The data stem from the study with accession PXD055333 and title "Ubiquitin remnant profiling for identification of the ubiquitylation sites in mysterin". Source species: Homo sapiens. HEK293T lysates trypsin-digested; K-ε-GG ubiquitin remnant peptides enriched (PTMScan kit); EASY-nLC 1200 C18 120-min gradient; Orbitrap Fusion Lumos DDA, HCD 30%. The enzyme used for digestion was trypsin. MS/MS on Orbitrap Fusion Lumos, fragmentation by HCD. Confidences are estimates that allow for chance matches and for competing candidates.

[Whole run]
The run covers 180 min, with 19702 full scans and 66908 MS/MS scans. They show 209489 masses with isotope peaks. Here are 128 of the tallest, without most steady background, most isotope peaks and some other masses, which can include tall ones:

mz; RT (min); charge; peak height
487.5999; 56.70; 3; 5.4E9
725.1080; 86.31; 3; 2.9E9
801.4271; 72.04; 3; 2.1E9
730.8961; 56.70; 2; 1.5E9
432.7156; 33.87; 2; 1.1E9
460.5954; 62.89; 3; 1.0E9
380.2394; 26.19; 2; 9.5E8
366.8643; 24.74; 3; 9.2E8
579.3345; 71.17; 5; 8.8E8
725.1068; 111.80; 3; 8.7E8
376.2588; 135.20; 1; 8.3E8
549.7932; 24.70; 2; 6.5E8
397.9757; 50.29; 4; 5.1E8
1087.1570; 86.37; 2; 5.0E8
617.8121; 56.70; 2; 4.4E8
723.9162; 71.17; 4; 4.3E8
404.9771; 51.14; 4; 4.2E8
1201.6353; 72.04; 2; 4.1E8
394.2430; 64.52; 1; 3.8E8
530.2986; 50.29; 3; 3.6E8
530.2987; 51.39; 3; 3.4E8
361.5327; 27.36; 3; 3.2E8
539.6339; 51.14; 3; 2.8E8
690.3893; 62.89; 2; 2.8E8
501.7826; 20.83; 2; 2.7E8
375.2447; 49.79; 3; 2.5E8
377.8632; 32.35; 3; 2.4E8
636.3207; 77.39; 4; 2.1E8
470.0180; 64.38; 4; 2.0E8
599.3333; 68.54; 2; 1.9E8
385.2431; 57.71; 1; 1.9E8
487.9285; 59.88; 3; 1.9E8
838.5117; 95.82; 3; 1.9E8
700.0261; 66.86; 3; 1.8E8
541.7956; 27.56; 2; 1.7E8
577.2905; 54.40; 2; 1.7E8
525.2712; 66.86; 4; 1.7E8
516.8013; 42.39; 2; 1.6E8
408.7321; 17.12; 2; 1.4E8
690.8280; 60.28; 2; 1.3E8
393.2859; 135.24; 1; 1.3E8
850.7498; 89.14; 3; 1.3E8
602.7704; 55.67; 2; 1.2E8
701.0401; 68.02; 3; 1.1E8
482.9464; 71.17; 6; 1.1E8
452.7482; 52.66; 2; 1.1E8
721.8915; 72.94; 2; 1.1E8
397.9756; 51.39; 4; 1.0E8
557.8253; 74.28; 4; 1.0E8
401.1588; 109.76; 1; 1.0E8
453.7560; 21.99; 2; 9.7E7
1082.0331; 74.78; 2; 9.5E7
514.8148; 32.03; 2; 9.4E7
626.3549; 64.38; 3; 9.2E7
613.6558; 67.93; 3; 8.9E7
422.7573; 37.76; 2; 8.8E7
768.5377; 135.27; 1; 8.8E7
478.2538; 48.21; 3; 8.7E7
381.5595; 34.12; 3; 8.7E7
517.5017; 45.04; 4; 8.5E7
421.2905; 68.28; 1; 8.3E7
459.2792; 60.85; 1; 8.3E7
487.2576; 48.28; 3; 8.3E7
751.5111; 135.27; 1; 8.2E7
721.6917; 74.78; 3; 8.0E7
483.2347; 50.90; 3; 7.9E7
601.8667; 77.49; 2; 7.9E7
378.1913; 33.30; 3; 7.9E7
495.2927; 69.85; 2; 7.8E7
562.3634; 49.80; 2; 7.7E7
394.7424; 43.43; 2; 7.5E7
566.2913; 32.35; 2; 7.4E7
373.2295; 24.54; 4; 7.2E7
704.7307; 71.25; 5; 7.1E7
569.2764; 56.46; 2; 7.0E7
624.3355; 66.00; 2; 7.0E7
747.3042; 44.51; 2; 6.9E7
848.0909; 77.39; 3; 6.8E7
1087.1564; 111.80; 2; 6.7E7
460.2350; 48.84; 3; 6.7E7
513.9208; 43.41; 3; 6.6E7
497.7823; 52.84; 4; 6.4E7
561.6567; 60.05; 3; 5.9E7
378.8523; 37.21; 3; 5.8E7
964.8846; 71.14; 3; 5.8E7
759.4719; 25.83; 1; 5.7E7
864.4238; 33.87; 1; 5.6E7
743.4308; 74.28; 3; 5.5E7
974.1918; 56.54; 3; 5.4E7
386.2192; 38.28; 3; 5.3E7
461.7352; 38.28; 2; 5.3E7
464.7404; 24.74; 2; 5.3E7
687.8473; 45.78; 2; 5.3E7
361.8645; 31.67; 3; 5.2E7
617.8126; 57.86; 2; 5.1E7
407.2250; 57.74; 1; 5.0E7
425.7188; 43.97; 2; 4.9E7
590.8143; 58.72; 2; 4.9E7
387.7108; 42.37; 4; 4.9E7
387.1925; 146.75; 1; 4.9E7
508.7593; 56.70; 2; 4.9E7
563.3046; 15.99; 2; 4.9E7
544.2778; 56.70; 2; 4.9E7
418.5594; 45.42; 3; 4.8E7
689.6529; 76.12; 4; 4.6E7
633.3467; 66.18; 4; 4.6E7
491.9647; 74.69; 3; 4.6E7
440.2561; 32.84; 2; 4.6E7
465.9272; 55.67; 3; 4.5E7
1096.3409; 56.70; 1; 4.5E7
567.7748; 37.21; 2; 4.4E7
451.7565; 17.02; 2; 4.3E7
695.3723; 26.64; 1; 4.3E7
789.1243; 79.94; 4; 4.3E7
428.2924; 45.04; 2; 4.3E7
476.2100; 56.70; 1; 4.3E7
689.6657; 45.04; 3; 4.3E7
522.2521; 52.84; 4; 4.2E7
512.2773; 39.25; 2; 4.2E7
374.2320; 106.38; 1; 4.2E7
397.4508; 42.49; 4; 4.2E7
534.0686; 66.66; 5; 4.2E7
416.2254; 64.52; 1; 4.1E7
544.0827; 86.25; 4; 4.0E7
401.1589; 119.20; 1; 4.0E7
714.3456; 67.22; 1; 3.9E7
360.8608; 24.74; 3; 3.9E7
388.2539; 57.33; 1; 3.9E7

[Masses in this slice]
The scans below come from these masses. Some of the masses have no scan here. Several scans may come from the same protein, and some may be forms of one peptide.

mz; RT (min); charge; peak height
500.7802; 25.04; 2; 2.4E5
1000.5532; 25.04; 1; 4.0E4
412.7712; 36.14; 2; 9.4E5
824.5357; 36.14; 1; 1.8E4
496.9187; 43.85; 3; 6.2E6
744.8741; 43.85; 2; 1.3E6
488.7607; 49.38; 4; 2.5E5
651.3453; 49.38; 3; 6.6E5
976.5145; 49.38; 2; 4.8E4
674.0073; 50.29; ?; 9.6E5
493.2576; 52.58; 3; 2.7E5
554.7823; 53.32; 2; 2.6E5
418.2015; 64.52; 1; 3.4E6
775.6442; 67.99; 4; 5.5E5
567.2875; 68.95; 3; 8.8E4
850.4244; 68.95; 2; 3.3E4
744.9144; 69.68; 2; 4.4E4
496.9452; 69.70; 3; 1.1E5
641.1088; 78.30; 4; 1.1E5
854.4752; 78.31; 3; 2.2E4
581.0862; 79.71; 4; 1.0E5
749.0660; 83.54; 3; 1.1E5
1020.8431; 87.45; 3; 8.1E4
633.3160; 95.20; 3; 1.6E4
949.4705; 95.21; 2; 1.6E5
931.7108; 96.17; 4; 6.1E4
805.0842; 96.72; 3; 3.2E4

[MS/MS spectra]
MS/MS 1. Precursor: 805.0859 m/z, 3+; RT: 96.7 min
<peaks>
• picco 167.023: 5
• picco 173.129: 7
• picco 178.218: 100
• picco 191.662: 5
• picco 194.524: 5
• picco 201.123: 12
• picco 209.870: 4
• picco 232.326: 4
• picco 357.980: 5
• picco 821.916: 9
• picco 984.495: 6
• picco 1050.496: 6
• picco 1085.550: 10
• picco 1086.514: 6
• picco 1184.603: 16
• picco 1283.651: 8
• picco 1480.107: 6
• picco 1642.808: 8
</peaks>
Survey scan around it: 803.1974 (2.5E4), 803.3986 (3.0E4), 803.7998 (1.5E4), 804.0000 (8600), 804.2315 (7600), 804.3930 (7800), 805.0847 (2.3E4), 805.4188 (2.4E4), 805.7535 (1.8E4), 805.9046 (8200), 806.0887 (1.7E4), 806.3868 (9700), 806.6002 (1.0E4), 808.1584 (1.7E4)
Peptide call: not identified

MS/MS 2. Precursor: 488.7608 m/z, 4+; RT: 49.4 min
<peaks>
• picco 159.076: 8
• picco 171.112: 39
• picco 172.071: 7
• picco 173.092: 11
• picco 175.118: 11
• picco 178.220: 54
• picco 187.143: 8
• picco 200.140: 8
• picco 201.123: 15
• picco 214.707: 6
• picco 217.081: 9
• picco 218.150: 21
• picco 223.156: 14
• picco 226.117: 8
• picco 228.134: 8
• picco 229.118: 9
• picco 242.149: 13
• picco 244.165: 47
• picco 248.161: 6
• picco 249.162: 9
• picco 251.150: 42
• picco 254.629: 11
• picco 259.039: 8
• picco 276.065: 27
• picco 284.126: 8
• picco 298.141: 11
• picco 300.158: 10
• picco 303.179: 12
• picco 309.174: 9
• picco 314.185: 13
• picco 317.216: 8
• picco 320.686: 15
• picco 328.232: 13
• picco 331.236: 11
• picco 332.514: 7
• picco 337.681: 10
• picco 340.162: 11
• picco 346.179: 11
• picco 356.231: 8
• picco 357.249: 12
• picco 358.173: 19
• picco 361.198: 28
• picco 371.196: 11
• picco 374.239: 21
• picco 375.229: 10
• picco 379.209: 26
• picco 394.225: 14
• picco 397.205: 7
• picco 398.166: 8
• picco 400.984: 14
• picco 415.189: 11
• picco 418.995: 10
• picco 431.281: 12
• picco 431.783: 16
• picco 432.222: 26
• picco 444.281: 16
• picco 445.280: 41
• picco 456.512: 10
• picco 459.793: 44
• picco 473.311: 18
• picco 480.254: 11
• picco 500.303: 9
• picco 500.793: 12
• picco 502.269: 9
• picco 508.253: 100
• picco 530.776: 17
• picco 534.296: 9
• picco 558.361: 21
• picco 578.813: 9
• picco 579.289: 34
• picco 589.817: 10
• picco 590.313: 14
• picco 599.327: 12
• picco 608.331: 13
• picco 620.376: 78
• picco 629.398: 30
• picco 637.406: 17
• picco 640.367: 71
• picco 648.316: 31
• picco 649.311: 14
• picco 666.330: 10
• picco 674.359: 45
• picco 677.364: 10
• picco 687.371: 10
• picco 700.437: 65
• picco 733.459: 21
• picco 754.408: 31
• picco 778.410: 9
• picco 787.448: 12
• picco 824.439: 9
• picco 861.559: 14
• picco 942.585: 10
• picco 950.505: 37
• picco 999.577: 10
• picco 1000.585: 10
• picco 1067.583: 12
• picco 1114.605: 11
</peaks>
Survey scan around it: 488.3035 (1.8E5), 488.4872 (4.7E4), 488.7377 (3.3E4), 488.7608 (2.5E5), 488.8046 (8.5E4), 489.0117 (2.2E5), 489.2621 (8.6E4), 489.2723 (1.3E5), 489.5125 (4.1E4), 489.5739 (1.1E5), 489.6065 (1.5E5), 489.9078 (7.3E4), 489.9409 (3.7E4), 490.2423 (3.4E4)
Peptide call: HLQEASATDGK[GG]AAINLAK
Certainty: secure
Protein: a variant or close relative of Protein GPR107 (GPR107, Q5VW38)
Marked peaks:
b4 508.25
y7 700.44
b2 251.15
y4 445.28
b5 579.29
b6-H2O 648.32
y6 629.40
b3-H2O 361.20
b3 379.21
y5 558.36
y2 218.15
y2-NH3 201.12
a2 223.16
y11++ 608.33
y11-H2O++ 599.33
LQE internal 371.20
b4++ 254.63
y3 331.24
a4 480.25
b6 666.33
y8 942.59
y13++ 687.37
y15-H2O++ 778.41
y9++ 500.30
y2-H2O 200.14

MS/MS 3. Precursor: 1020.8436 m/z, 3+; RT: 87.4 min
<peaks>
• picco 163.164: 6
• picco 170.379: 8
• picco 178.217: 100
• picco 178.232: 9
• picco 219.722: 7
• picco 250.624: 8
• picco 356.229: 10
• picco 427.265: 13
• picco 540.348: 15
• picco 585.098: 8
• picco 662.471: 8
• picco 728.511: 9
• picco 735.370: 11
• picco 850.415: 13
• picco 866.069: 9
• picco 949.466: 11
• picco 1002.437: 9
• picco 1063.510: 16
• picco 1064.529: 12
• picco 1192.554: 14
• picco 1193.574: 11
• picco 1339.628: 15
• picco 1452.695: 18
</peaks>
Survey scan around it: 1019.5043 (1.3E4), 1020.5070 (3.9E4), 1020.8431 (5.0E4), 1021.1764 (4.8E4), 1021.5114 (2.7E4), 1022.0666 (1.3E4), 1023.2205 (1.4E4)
Peptide call: unknown

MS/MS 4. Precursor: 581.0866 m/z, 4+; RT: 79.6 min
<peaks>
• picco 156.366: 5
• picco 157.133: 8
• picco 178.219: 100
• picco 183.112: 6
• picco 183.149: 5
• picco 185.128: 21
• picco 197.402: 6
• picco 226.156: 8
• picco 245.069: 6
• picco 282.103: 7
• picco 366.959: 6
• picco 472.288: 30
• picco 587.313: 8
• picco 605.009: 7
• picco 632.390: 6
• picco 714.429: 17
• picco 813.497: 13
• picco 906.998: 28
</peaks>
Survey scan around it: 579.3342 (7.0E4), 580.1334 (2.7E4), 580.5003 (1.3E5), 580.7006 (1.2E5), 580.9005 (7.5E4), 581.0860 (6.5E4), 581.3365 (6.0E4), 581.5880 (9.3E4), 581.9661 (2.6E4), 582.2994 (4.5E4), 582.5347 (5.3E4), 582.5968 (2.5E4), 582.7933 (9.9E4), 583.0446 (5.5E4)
Peptide call: IAVPKPPSIEEFSIVK[GG]PISR
Certainty: probable
Protein: Serine/threonine-protein kinase greatwall (MASTL, Q96GX5)
Marked peaks:
y4 472.29
y15++ 907.00
b2 185.13
y5 714.43
y6 813.50
PK internal 226.16
a2 157.13
y15+++ 605.01

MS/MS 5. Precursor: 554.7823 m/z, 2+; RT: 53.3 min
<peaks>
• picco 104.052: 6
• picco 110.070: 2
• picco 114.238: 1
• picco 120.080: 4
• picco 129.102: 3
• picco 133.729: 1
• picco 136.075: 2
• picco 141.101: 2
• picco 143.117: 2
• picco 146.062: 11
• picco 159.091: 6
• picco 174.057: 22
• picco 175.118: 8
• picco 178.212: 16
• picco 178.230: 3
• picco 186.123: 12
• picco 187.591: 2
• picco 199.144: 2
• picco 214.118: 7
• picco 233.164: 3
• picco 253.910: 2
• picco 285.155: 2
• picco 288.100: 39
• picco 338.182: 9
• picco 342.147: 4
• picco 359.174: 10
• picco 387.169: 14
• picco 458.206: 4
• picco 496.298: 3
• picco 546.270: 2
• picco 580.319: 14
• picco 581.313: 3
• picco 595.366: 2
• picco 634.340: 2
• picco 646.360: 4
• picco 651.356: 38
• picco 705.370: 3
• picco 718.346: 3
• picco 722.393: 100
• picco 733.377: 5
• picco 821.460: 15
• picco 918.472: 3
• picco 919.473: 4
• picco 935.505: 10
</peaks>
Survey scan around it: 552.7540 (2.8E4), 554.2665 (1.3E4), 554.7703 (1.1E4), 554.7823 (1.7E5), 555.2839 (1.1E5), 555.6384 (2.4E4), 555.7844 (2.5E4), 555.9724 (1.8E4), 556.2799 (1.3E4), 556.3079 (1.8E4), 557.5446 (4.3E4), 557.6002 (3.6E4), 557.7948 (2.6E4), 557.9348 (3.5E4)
Peptide call: [Acetyl]-MNVAAK[GG]YR
Certainty: secure
Protein: Polyadenylate-binding protein 4-like (PABPC4L, P0CB38)
Marked peaks:
y5 722.39
b2 288.10
y4 651.36
b1 174.06
y6 821.46
b3 387.17
y3 580.32
NV-CO internal 186.12
a1 146.06
y7 935.51
a3 359.17
y2 338.18
y1 175.12
NV internal 214.12
imm(M) 104.05
b4 458.21
y5-NH3 705.37
y7-NH3 918.47
p-NH3++ 546.27
imm(Y) 136.08
NVA internal 285.16

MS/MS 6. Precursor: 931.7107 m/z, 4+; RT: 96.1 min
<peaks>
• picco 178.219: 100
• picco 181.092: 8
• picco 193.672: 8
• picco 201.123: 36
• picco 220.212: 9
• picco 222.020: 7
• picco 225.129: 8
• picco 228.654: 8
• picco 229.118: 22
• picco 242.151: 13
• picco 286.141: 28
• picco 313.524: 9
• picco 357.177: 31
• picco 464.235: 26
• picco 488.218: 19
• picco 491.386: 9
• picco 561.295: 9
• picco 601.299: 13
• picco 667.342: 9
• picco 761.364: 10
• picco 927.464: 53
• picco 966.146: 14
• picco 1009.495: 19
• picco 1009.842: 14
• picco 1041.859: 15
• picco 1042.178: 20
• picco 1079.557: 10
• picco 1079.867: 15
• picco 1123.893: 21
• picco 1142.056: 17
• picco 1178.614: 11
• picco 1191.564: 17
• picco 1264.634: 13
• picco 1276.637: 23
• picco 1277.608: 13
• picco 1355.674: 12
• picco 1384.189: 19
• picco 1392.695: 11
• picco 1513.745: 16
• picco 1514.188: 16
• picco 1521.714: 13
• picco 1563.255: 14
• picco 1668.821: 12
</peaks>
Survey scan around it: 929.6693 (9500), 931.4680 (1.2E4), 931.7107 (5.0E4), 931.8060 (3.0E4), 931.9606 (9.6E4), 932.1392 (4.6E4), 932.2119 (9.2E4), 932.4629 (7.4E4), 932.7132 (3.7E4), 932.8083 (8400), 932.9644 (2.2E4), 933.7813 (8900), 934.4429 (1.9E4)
Peptide call: DLGAMIVEQGTVLDRIDYNVEQSC[Carbamidomethyl]IK[GG]TEDGLK
Certainty: probable
Protein: Syntaxin-16 (STX16, O14662)
Marked peaks:
p-NH3++++ 927.46
a2 201.12
b4 357.18
b3 286.14
b2 229.12
y23++ 1384.19
b5 488.22
y26+++ 1041.86
LGA internal 242.15
b6 601.30
y10 1264.63
y12 1521.71
y22++ 1355.67
y11 1392.70
y27+++ 1079.56
y12++ 761.36
y5 561.30

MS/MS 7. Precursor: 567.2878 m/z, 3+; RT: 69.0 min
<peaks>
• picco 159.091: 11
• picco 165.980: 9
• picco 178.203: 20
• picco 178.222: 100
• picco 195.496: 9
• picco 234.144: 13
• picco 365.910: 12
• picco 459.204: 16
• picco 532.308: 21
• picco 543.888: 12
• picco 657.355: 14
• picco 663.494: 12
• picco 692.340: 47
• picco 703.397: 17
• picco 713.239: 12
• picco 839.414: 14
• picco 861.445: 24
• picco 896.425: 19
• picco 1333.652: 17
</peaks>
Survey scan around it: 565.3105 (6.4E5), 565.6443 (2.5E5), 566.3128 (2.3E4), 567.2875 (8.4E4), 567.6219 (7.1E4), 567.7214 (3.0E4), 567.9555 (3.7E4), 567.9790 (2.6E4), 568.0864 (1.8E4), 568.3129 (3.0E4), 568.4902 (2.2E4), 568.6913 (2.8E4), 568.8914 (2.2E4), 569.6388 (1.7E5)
Peptide call: VK[GG]LSDFGFC[Carbamidomethyl]AQVSK
Certainty: probable
Protein: Serine/threonine-protein kinase PAK 4 (PAK4, O96013)
Marked peaks:
y6 692.34
b7 861.45
y5 532.31
y8 896.43
C[Carbamidomethyl]AQV internal 459.20
b5 657.36
y7 839.41
y2 234.14

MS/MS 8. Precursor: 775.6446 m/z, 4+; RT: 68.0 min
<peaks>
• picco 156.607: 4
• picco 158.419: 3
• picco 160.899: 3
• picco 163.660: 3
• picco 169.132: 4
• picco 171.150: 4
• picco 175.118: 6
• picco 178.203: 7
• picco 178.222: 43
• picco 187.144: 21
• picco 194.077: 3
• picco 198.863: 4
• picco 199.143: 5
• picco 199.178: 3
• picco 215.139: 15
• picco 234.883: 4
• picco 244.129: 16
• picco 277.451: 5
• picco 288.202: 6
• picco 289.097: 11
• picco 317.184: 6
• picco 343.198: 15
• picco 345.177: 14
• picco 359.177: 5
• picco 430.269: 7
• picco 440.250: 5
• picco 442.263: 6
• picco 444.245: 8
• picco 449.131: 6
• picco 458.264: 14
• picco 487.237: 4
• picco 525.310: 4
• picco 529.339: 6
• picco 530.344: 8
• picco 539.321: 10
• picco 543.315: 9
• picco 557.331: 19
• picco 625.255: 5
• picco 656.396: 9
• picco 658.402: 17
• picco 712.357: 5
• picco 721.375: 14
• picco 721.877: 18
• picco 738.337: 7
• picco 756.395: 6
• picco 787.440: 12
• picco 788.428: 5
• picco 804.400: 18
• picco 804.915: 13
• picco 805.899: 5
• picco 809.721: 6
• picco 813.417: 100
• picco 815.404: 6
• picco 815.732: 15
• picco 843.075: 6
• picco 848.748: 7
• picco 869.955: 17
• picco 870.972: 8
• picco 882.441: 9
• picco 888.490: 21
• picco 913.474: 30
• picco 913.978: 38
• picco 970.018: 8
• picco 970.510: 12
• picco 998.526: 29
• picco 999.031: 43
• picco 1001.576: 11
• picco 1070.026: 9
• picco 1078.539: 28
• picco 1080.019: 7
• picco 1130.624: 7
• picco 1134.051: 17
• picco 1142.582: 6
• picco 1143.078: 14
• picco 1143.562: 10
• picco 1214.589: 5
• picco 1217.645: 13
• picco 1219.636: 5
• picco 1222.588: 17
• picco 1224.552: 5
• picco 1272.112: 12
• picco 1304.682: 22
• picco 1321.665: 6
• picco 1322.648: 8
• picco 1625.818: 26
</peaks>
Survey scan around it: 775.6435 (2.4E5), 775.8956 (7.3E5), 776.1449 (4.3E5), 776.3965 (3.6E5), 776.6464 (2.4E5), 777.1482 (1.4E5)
Peptide call: ITSGVVVC[Carbamidomethyl]QC[Carbamidomethyl]GLSIPSHSSELTEQK[GG]LR
Certainty: secure
Protein: RPA-interacting protein (RPAIN, Q86UA6)
Marked peaks:
y13++ 813.42
y17++ isotope 999.03
y15++ isotope 913.98
y15++ 913.47
y17++ 998.53
y18++ 1078.54
y13 1625.82
y10 1304.68
a2 187.14
y6 888.49
b6 557.33
y13-H2O++ 804.40
y11++ isotope 721.88
y14++ 869.96
y4 658.40
y20++ 1222.59
y19-NH3++ 1134.05
SGV internal 244.13
y20+++ isotope 815.73
SGVV internal 343.20
b2 215.14
TSGV internal 345.18
y19++ isotope 1143.08
y11++ 721.38
b5 458.26
y9 1217.65
y13-NH3++ 804.92
y5 787.44
y21++ 1272.11
y16++ isotope 970.51
C[Carbamidomethyl]Q internal 289.10
y7 1001.58
b6-H2O 539.32
b7 656.40
y18-NH3++ 1070.03
y3 530.34
y16++ 970.02
y8 1130.62
a5 430.27
y22++ 1321.67
a6 529.34
y1 175.12
y19++ 1142.58
y20+++ 815.40
y2 288.20
VV internal 199.14
y11-H2O++ 712.36
b5-H2O 440.25
VVC[Carbamidomethyl] internal 359.18
PSHSSE internal 625.26
VV-CO internal 171.15
VVC[Carbamidomethyl]Q internal 487.24

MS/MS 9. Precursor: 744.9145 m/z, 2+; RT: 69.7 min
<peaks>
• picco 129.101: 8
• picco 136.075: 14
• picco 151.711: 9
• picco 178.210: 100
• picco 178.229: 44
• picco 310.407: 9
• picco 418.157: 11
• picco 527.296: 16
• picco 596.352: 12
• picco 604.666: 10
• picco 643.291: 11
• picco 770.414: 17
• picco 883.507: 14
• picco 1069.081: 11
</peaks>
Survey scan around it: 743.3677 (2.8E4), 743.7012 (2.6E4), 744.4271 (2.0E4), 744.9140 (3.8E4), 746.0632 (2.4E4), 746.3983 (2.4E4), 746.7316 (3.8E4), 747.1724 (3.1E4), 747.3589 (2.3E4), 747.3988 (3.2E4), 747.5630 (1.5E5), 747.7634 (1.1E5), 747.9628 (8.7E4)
Peptide call: SLYK[GG]LVGSPPWK
Certainty: probable
Protein: RPA-interacting protein (RPAIN, Q86UA6)
Marked peaks:
y7 770.41
y4 527.30
y8 883.51
imm(Y) 136.08
y1-H2O 129.10

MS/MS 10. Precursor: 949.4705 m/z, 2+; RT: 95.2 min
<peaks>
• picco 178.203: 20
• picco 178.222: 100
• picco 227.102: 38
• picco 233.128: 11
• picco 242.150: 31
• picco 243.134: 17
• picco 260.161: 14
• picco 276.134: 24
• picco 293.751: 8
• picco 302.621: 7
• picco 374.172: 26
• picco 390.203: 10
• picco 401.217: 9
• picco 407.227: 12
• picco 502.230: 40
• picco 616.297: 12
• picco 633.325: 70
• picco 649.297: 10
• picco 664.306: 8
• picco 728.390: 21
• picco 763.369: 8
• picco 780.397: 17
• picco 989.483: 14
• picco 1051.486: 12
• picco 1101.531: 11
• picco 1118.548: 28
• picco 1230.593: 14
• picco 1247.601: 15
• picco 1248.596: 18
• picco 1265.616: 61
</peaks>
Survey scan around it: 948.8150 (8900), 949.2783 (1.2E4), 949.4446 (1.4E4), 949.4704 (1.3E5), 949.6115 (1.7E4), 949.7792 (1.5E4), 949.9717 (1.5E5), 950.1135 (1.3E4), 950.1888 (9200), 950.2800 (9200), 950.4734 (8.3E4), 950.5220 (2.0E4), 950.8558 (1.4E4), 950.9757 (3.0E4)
Peptide call: LTGK[GG]DVNFEFPEFQL
Certainty: probable
Protein: Small ribosomal subunit protein eS7 (RPS7, P62081)
Marked peaks:
y5 633.33
b10 1265.62
PEFQ internal 502.23
PE internal 227.10
y2-H2O 242.15
b9 1118.55
EFP internal 374.17
FQ internal 276.13
b6 728.39
b10-NH3 1248.60
y6 780.40
y2-NH3 243.13
b10-H2O 1247.60
y2 260.16
y3 407.23
y5-NH3 616.30
b9-NH3 1101.53
y3-NH3 390.20
TGK[GG] internal 401.22
y6-NH3 763.37

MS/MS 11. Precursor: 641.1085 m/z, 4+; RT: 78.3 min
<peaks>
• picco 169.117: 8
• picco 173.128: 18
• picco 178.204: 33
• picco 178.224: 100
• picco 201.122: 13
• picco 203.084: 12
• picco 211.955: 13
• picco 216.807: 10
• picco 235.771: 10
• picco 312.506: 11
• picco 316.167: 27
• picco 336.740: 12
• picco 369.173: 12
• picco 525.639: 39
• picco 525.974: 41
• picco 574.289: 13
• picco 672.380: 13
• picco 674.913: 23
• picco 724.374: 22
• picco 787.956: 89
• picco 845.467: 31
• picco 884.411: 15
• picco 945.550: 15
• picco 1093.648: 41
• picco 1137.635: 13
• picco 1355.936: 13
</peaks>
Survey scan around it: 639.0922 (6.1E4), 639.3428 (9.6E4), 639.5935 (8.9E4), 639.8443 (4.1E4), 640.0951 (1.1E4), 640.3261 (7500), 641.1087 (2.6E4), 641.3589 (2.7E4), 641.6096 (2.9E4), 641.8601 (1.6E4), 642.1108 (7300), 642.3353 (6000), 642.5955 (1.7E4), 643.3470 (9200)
Peptide call: MALVSGISLDPEAAIGVTK[GG]RPPPK
Certainty: probable
Protein: Syntaxin-16 (STX16, O14662)
Marked peaks:
y14++ 787.96
y14+++ isotope 525.97
y9 1093.65
y14+++ 525.64
y15++ 845.47
b3 316.17
y12++ 674.91
IS-CO internal 173.13
b7 672.38
IS internal 201.12
b2 203.08

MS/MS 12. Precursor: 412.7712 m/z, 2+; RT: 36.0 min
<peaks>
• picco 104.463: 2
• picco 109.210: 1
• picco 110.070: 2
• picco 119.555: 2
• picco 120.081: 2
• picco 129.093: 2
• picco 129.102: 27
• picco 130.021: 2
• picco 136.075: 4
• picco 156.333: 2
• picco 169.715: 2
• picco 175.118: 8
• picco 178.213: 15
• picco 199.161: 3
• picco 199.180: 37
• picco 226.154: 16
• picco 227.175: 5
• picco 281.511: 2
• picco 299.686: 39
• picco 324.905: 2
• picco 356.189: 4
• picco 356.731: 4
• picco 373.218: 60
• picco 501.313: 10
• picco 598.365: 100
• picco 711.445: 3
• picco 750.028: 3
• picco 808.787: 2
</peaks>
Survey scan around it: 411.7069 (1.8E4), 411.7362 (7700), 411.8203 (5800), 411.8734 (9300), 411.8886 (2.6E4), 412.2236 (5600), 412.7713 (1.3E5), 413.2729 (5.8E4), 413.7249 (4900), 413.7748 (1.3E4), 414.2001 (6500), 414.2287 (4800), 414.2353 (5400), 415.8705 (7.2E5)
Peptide call: ILPKPTR
Certainty: probable
Protein: Small ribosomal subunit protein eS7 (RPS7, P62081)
Marked peaks:
y5 598.37
y3 373.22
y5++ 299.69
a2 199.18
PK internal 226.15
y4 501.31
y1 175.12
b2 227.18
y3-NH3 356.19
y6 711.45

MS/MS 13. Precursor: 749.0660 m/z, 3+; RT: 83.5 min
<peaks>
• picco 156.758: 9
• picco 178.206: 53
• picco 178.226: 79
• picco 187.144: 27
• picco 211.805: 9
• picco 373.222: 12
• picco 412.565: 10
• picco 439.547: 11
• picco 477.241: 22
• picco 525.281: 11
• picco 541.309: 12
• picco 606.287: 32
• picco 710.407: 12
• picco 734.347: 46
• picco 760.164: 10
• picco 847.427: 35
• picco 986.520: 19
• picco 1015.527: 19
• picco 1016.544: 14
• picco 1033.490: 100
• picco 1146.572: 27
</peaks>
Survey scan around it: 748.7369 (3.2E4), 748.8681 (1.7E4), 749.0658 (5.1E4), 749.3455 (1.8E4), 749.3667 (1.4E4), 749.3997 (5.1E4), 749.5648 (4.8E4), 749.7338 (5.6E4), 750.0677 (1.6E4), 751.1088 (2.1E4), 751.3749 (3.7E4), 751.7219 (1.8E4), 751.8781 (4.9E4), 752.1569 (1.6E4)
Peptide call: ASVK[GG]AQVTSLLGELQESQSR
Certainty: probable
Protein: NF-kappa-B essential modulator (IKBKG, Q9Y6K9)
Marked peaks:
y9 1033.49
y6 734.35
y7 847.43
y5 606.29
y10 1146.57
y4 477.24
b9 986.52
b10-H2O++ 541.31

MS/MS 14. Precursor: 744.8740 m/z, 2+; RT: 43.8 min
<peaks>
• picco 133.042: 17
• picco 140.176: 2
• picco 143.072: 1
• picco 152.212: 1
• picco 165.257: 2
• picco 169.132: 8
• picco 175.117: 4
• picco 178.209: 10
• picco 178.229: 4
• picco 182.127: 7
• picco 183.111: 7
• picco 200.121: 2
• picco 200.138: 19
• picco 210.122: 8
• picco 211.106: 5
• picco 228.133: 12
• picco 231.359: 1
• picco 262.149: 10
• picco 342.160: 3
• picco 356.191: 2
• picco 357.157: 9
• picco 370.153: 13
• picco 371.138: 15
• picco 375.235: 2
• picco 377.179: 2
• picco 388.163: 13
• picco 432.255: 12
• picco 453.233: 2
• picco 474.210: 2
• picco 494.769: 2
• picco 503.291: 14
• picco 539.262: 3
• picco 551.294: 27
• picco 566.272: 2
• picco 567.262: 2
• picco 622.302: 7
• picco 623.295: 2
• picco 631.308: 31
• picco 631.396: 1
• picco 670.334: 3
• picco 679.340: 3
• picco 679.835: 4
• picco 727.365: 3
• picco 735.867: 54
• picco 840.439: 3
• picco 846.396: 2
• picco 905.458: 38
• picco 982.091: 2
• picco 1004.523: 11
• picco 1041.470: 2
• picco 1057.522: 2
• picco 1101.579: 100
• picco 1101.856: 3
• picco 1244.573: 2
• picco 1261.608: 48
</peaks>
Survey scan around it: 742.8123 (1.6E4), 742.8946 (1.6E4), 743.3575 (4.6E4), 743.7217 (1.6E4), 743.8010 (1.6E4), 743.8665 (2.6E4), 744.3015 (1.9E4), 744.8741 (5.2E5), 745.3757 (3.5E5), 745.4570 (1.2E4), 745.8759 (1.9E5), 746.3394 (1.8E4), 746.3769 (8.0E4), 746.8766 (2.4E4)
Peptide call: QVC[Carbamidomethyl]PVC[Carbamidomethyl]K[GG]AGISR
Certainty: secure
Protein: E3 ubiquitin-protein ligase RNF185 (RNF185, Q96GF1)
Marked peaks:
y9 1101.58
p-H2O++ 735.87
y10 1261.61
y7 905.46
y10++ 631.31
y9++ 551.29
a2 200.14
imm(C(cam)) 133.04
b3-NH3 371.14
y5 503.29
b3 388.16
b3-H2O 370.15
b2 228.13
y4 432.26
y8 1004.52
y2 262.15
VC[Carbamidomethyl]P internal 357.16
b2-H2O 210.12
y10-H2O++ 622.30
b2-NH3 211.11
y1 175.12
PVC[Carbamidomethyl]K[GG]A internal 670.33
y10-NH3 1244.57
y7++ 453.23
C[Carbamidomethyl]K[GG]A internal 474.21
y3 375.24
b5-H2O 566.27
b5-NH3 567.26

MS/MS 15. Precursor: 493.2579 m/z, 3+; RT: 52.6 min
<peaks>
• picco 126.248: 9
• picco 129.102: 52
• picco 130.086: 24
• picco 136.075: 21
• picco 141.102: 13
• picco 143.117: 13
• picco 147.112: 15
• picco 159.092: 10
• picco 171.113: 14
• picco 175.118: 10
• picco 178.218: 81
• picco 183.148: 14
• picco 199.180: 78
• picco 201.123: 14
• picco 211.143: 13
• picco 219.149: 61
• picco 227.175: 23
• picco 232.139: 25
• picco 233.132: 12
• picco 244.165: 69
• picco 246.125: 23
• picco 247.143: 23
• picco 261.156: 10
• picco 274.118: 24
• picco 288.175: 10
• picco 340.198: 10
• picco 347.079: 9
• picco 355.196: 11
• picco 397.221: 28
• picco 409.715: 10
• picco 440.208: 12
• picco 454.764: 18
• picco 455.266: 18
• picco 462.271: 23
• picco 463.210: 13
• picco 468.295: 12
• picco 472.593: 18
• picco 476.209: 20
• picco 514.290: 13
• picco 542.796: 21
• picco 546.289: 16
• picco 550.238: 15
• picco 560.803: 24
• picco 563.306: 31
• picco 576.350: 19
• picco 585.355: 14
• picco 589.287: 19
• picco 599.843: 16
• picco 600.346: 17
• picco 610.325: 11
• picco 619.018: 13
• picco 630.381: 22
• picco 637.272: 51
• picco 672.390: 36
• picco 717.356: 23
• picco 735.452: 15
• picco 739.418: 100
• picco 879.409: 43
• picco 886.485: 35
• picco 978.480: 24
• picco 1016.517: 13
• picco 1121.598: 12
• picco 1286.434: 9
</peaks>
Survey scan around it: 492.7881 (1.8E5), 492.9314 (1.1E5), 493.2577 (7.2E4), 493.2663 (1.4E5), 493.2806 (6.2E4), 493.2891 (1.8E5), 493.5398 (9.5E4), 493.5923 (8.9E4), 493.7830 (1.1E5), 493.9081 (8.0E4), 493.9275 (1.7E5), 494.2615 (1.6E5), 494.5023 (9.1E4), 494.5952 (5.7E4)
Peptide call: LLSWVK[GG]SSGC[Carbamidomethyl]AR
Certainty: secure
Protein: Proteasome assembly chaperone 2 (PSMG2, Q969U7)
Marked peaks:
a2 199.18
y6 637.27
y7 879.41
y8 978.48
b2 227.18
y5 550.24
y4 463.21
y7++ 440.21
imm(W) 159.09
y1 175.12

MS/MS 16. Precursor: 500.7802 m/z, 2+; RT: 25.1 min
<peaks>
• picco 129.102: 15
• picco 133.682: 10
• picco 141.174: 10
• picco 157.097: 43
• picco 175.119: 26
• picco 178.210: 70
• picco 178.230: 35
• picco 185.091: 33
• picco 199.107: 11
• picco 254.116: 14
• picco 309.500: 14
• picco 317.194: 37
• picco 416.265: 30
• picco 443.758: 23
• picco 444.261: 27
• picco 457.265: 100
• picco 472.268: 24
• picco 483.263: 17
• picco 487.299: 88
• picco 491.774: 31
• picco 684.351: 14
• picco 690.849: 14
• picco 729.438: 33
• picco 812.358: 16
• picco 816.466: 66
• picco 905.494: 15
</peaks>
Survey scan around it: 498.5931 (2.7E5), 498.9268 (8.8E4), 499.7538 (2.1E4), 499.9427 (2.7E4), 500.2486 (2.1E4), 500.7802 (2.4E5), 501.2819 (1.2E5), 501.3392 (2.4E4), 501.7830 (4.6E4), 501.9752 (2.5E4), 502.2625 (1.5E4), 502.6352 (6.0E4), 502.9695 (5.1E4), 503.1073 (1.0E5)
Peptide call: SPSK[GG]AVAAR
Certainty: secure
Protein: Protein transport protein Sec61 subunit beta (SEC61B, P60468)
Marked peaks:
y8++ 457.27
y5 487.30
y7 816.47
a2 157.10
y3 317.19
y6 729.44
b2 185.09
p-H2O++ 491.77
y4 416.27
y1 175.12
b3-H2O 254.12

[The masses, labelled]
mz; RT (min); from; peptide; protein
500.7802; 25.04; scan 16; SPSK[GG]AVAAR; SEC61B
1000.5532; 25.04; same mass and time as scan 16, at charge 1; SPSK[GG]AVAAR; SEC61B
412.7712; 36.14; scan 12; ILPKPTR; RPS7
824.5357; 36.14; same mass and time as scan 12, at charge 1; ILPKPTR; RPS7
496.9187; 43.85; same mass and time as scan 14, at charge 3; QVC[Carbamidomethyl]PVC[Carbamidomethyl]K[GG]AGISR; RNF185
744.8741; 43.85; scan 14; QVC[Carbamidomethyl]PVC[Carbamidomethyl]K[GG]AGISR; RNF185
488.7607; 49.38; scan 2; HLQEASATDGK[GG]AAINLAK; a variant or close relative of GPR107
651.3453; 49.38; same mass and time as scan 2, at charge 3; HLQEASATDGK[GG]AAINLAK; a variant or close relative of GPR107
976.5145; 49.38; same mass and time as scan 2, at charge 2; HLQEASATDGK[GG]AAINLAK; a variant or close relative of GPR107
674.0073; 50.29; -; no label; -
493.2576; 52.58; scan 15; LLSWVK[GG]SSGC[Carbamidomethyl]AR; PSMG2
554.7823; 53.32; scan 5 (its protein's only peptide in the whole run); [Acetyl]-MNVAAK[GG]YR; PABPC4L (rests on one peptide)
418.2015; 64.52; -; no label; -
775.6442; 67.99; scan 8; ITSGVVVC[Carbamidomethyl]QC[Carbamidomethyl]GLSIPSHSSELTEQK[GG]LR; RPAIN
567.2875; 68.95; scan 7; VK[GG]LSDFGFC[Carbamidomethyl]AQVSK; PAK4
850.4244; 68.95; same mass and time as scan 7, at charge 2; VK[GG]LSDFGFC[Carbamidomethyl]AQVSK; PAK4
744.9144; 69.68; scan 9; SLYK[GG]LVGSPPWK; RPAIN
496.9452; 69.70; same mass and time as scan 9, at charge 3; SLYK[GG]LVGSPPWK; RPAIN
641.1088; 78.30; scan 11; MALVSGISLDPEAAIGVTK[GG]RPPPK; STX16
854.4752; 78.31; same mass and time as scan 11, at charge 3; MALVSGISLDPEAAIGVTK[GG]RPPPK; STX16
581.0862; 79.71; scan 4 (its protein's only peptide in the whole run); IAVPKPPSIEEFSIVK[GG]PISR; MASTL (rests on one peptide)
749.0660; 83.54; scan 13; ASVK[GG]AQVTSLLGELQESQSR; IKBKG
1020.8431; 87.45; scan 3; no label; -
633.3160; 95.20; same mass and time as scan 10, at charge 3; LTGK[GG]DVNFEFPEFQL; RPS7
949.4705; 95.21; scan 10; LTGK[GG]DVNFEFPEFQL; RPS7
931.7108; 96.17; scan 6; DLGAMIVEQGTVLDRIDYNVEQSC[Carbamidomethyl]IK[GG]TEDGLK; STX16
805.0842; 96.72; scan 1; no label; -

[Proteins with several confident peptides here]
- Scans 6 and 11: 2 peptides of Syntaxin-16 (STX16, O14662). These scans cover residues 54-77 and 256-287 of its 325 residues.
- Scans 8 and 9: 2 peptides of RPA-interacting protein (RPAIN, Q86UA6). These scans cover residues 11-22 and 147-173 of its 219 residues.
- Scans 10 and 12: 2 peptides of Small ribosomal subunit protein eS7 (RPS7, P62081). These scans cover residues 100-106 and 180-194 of its 194 residues.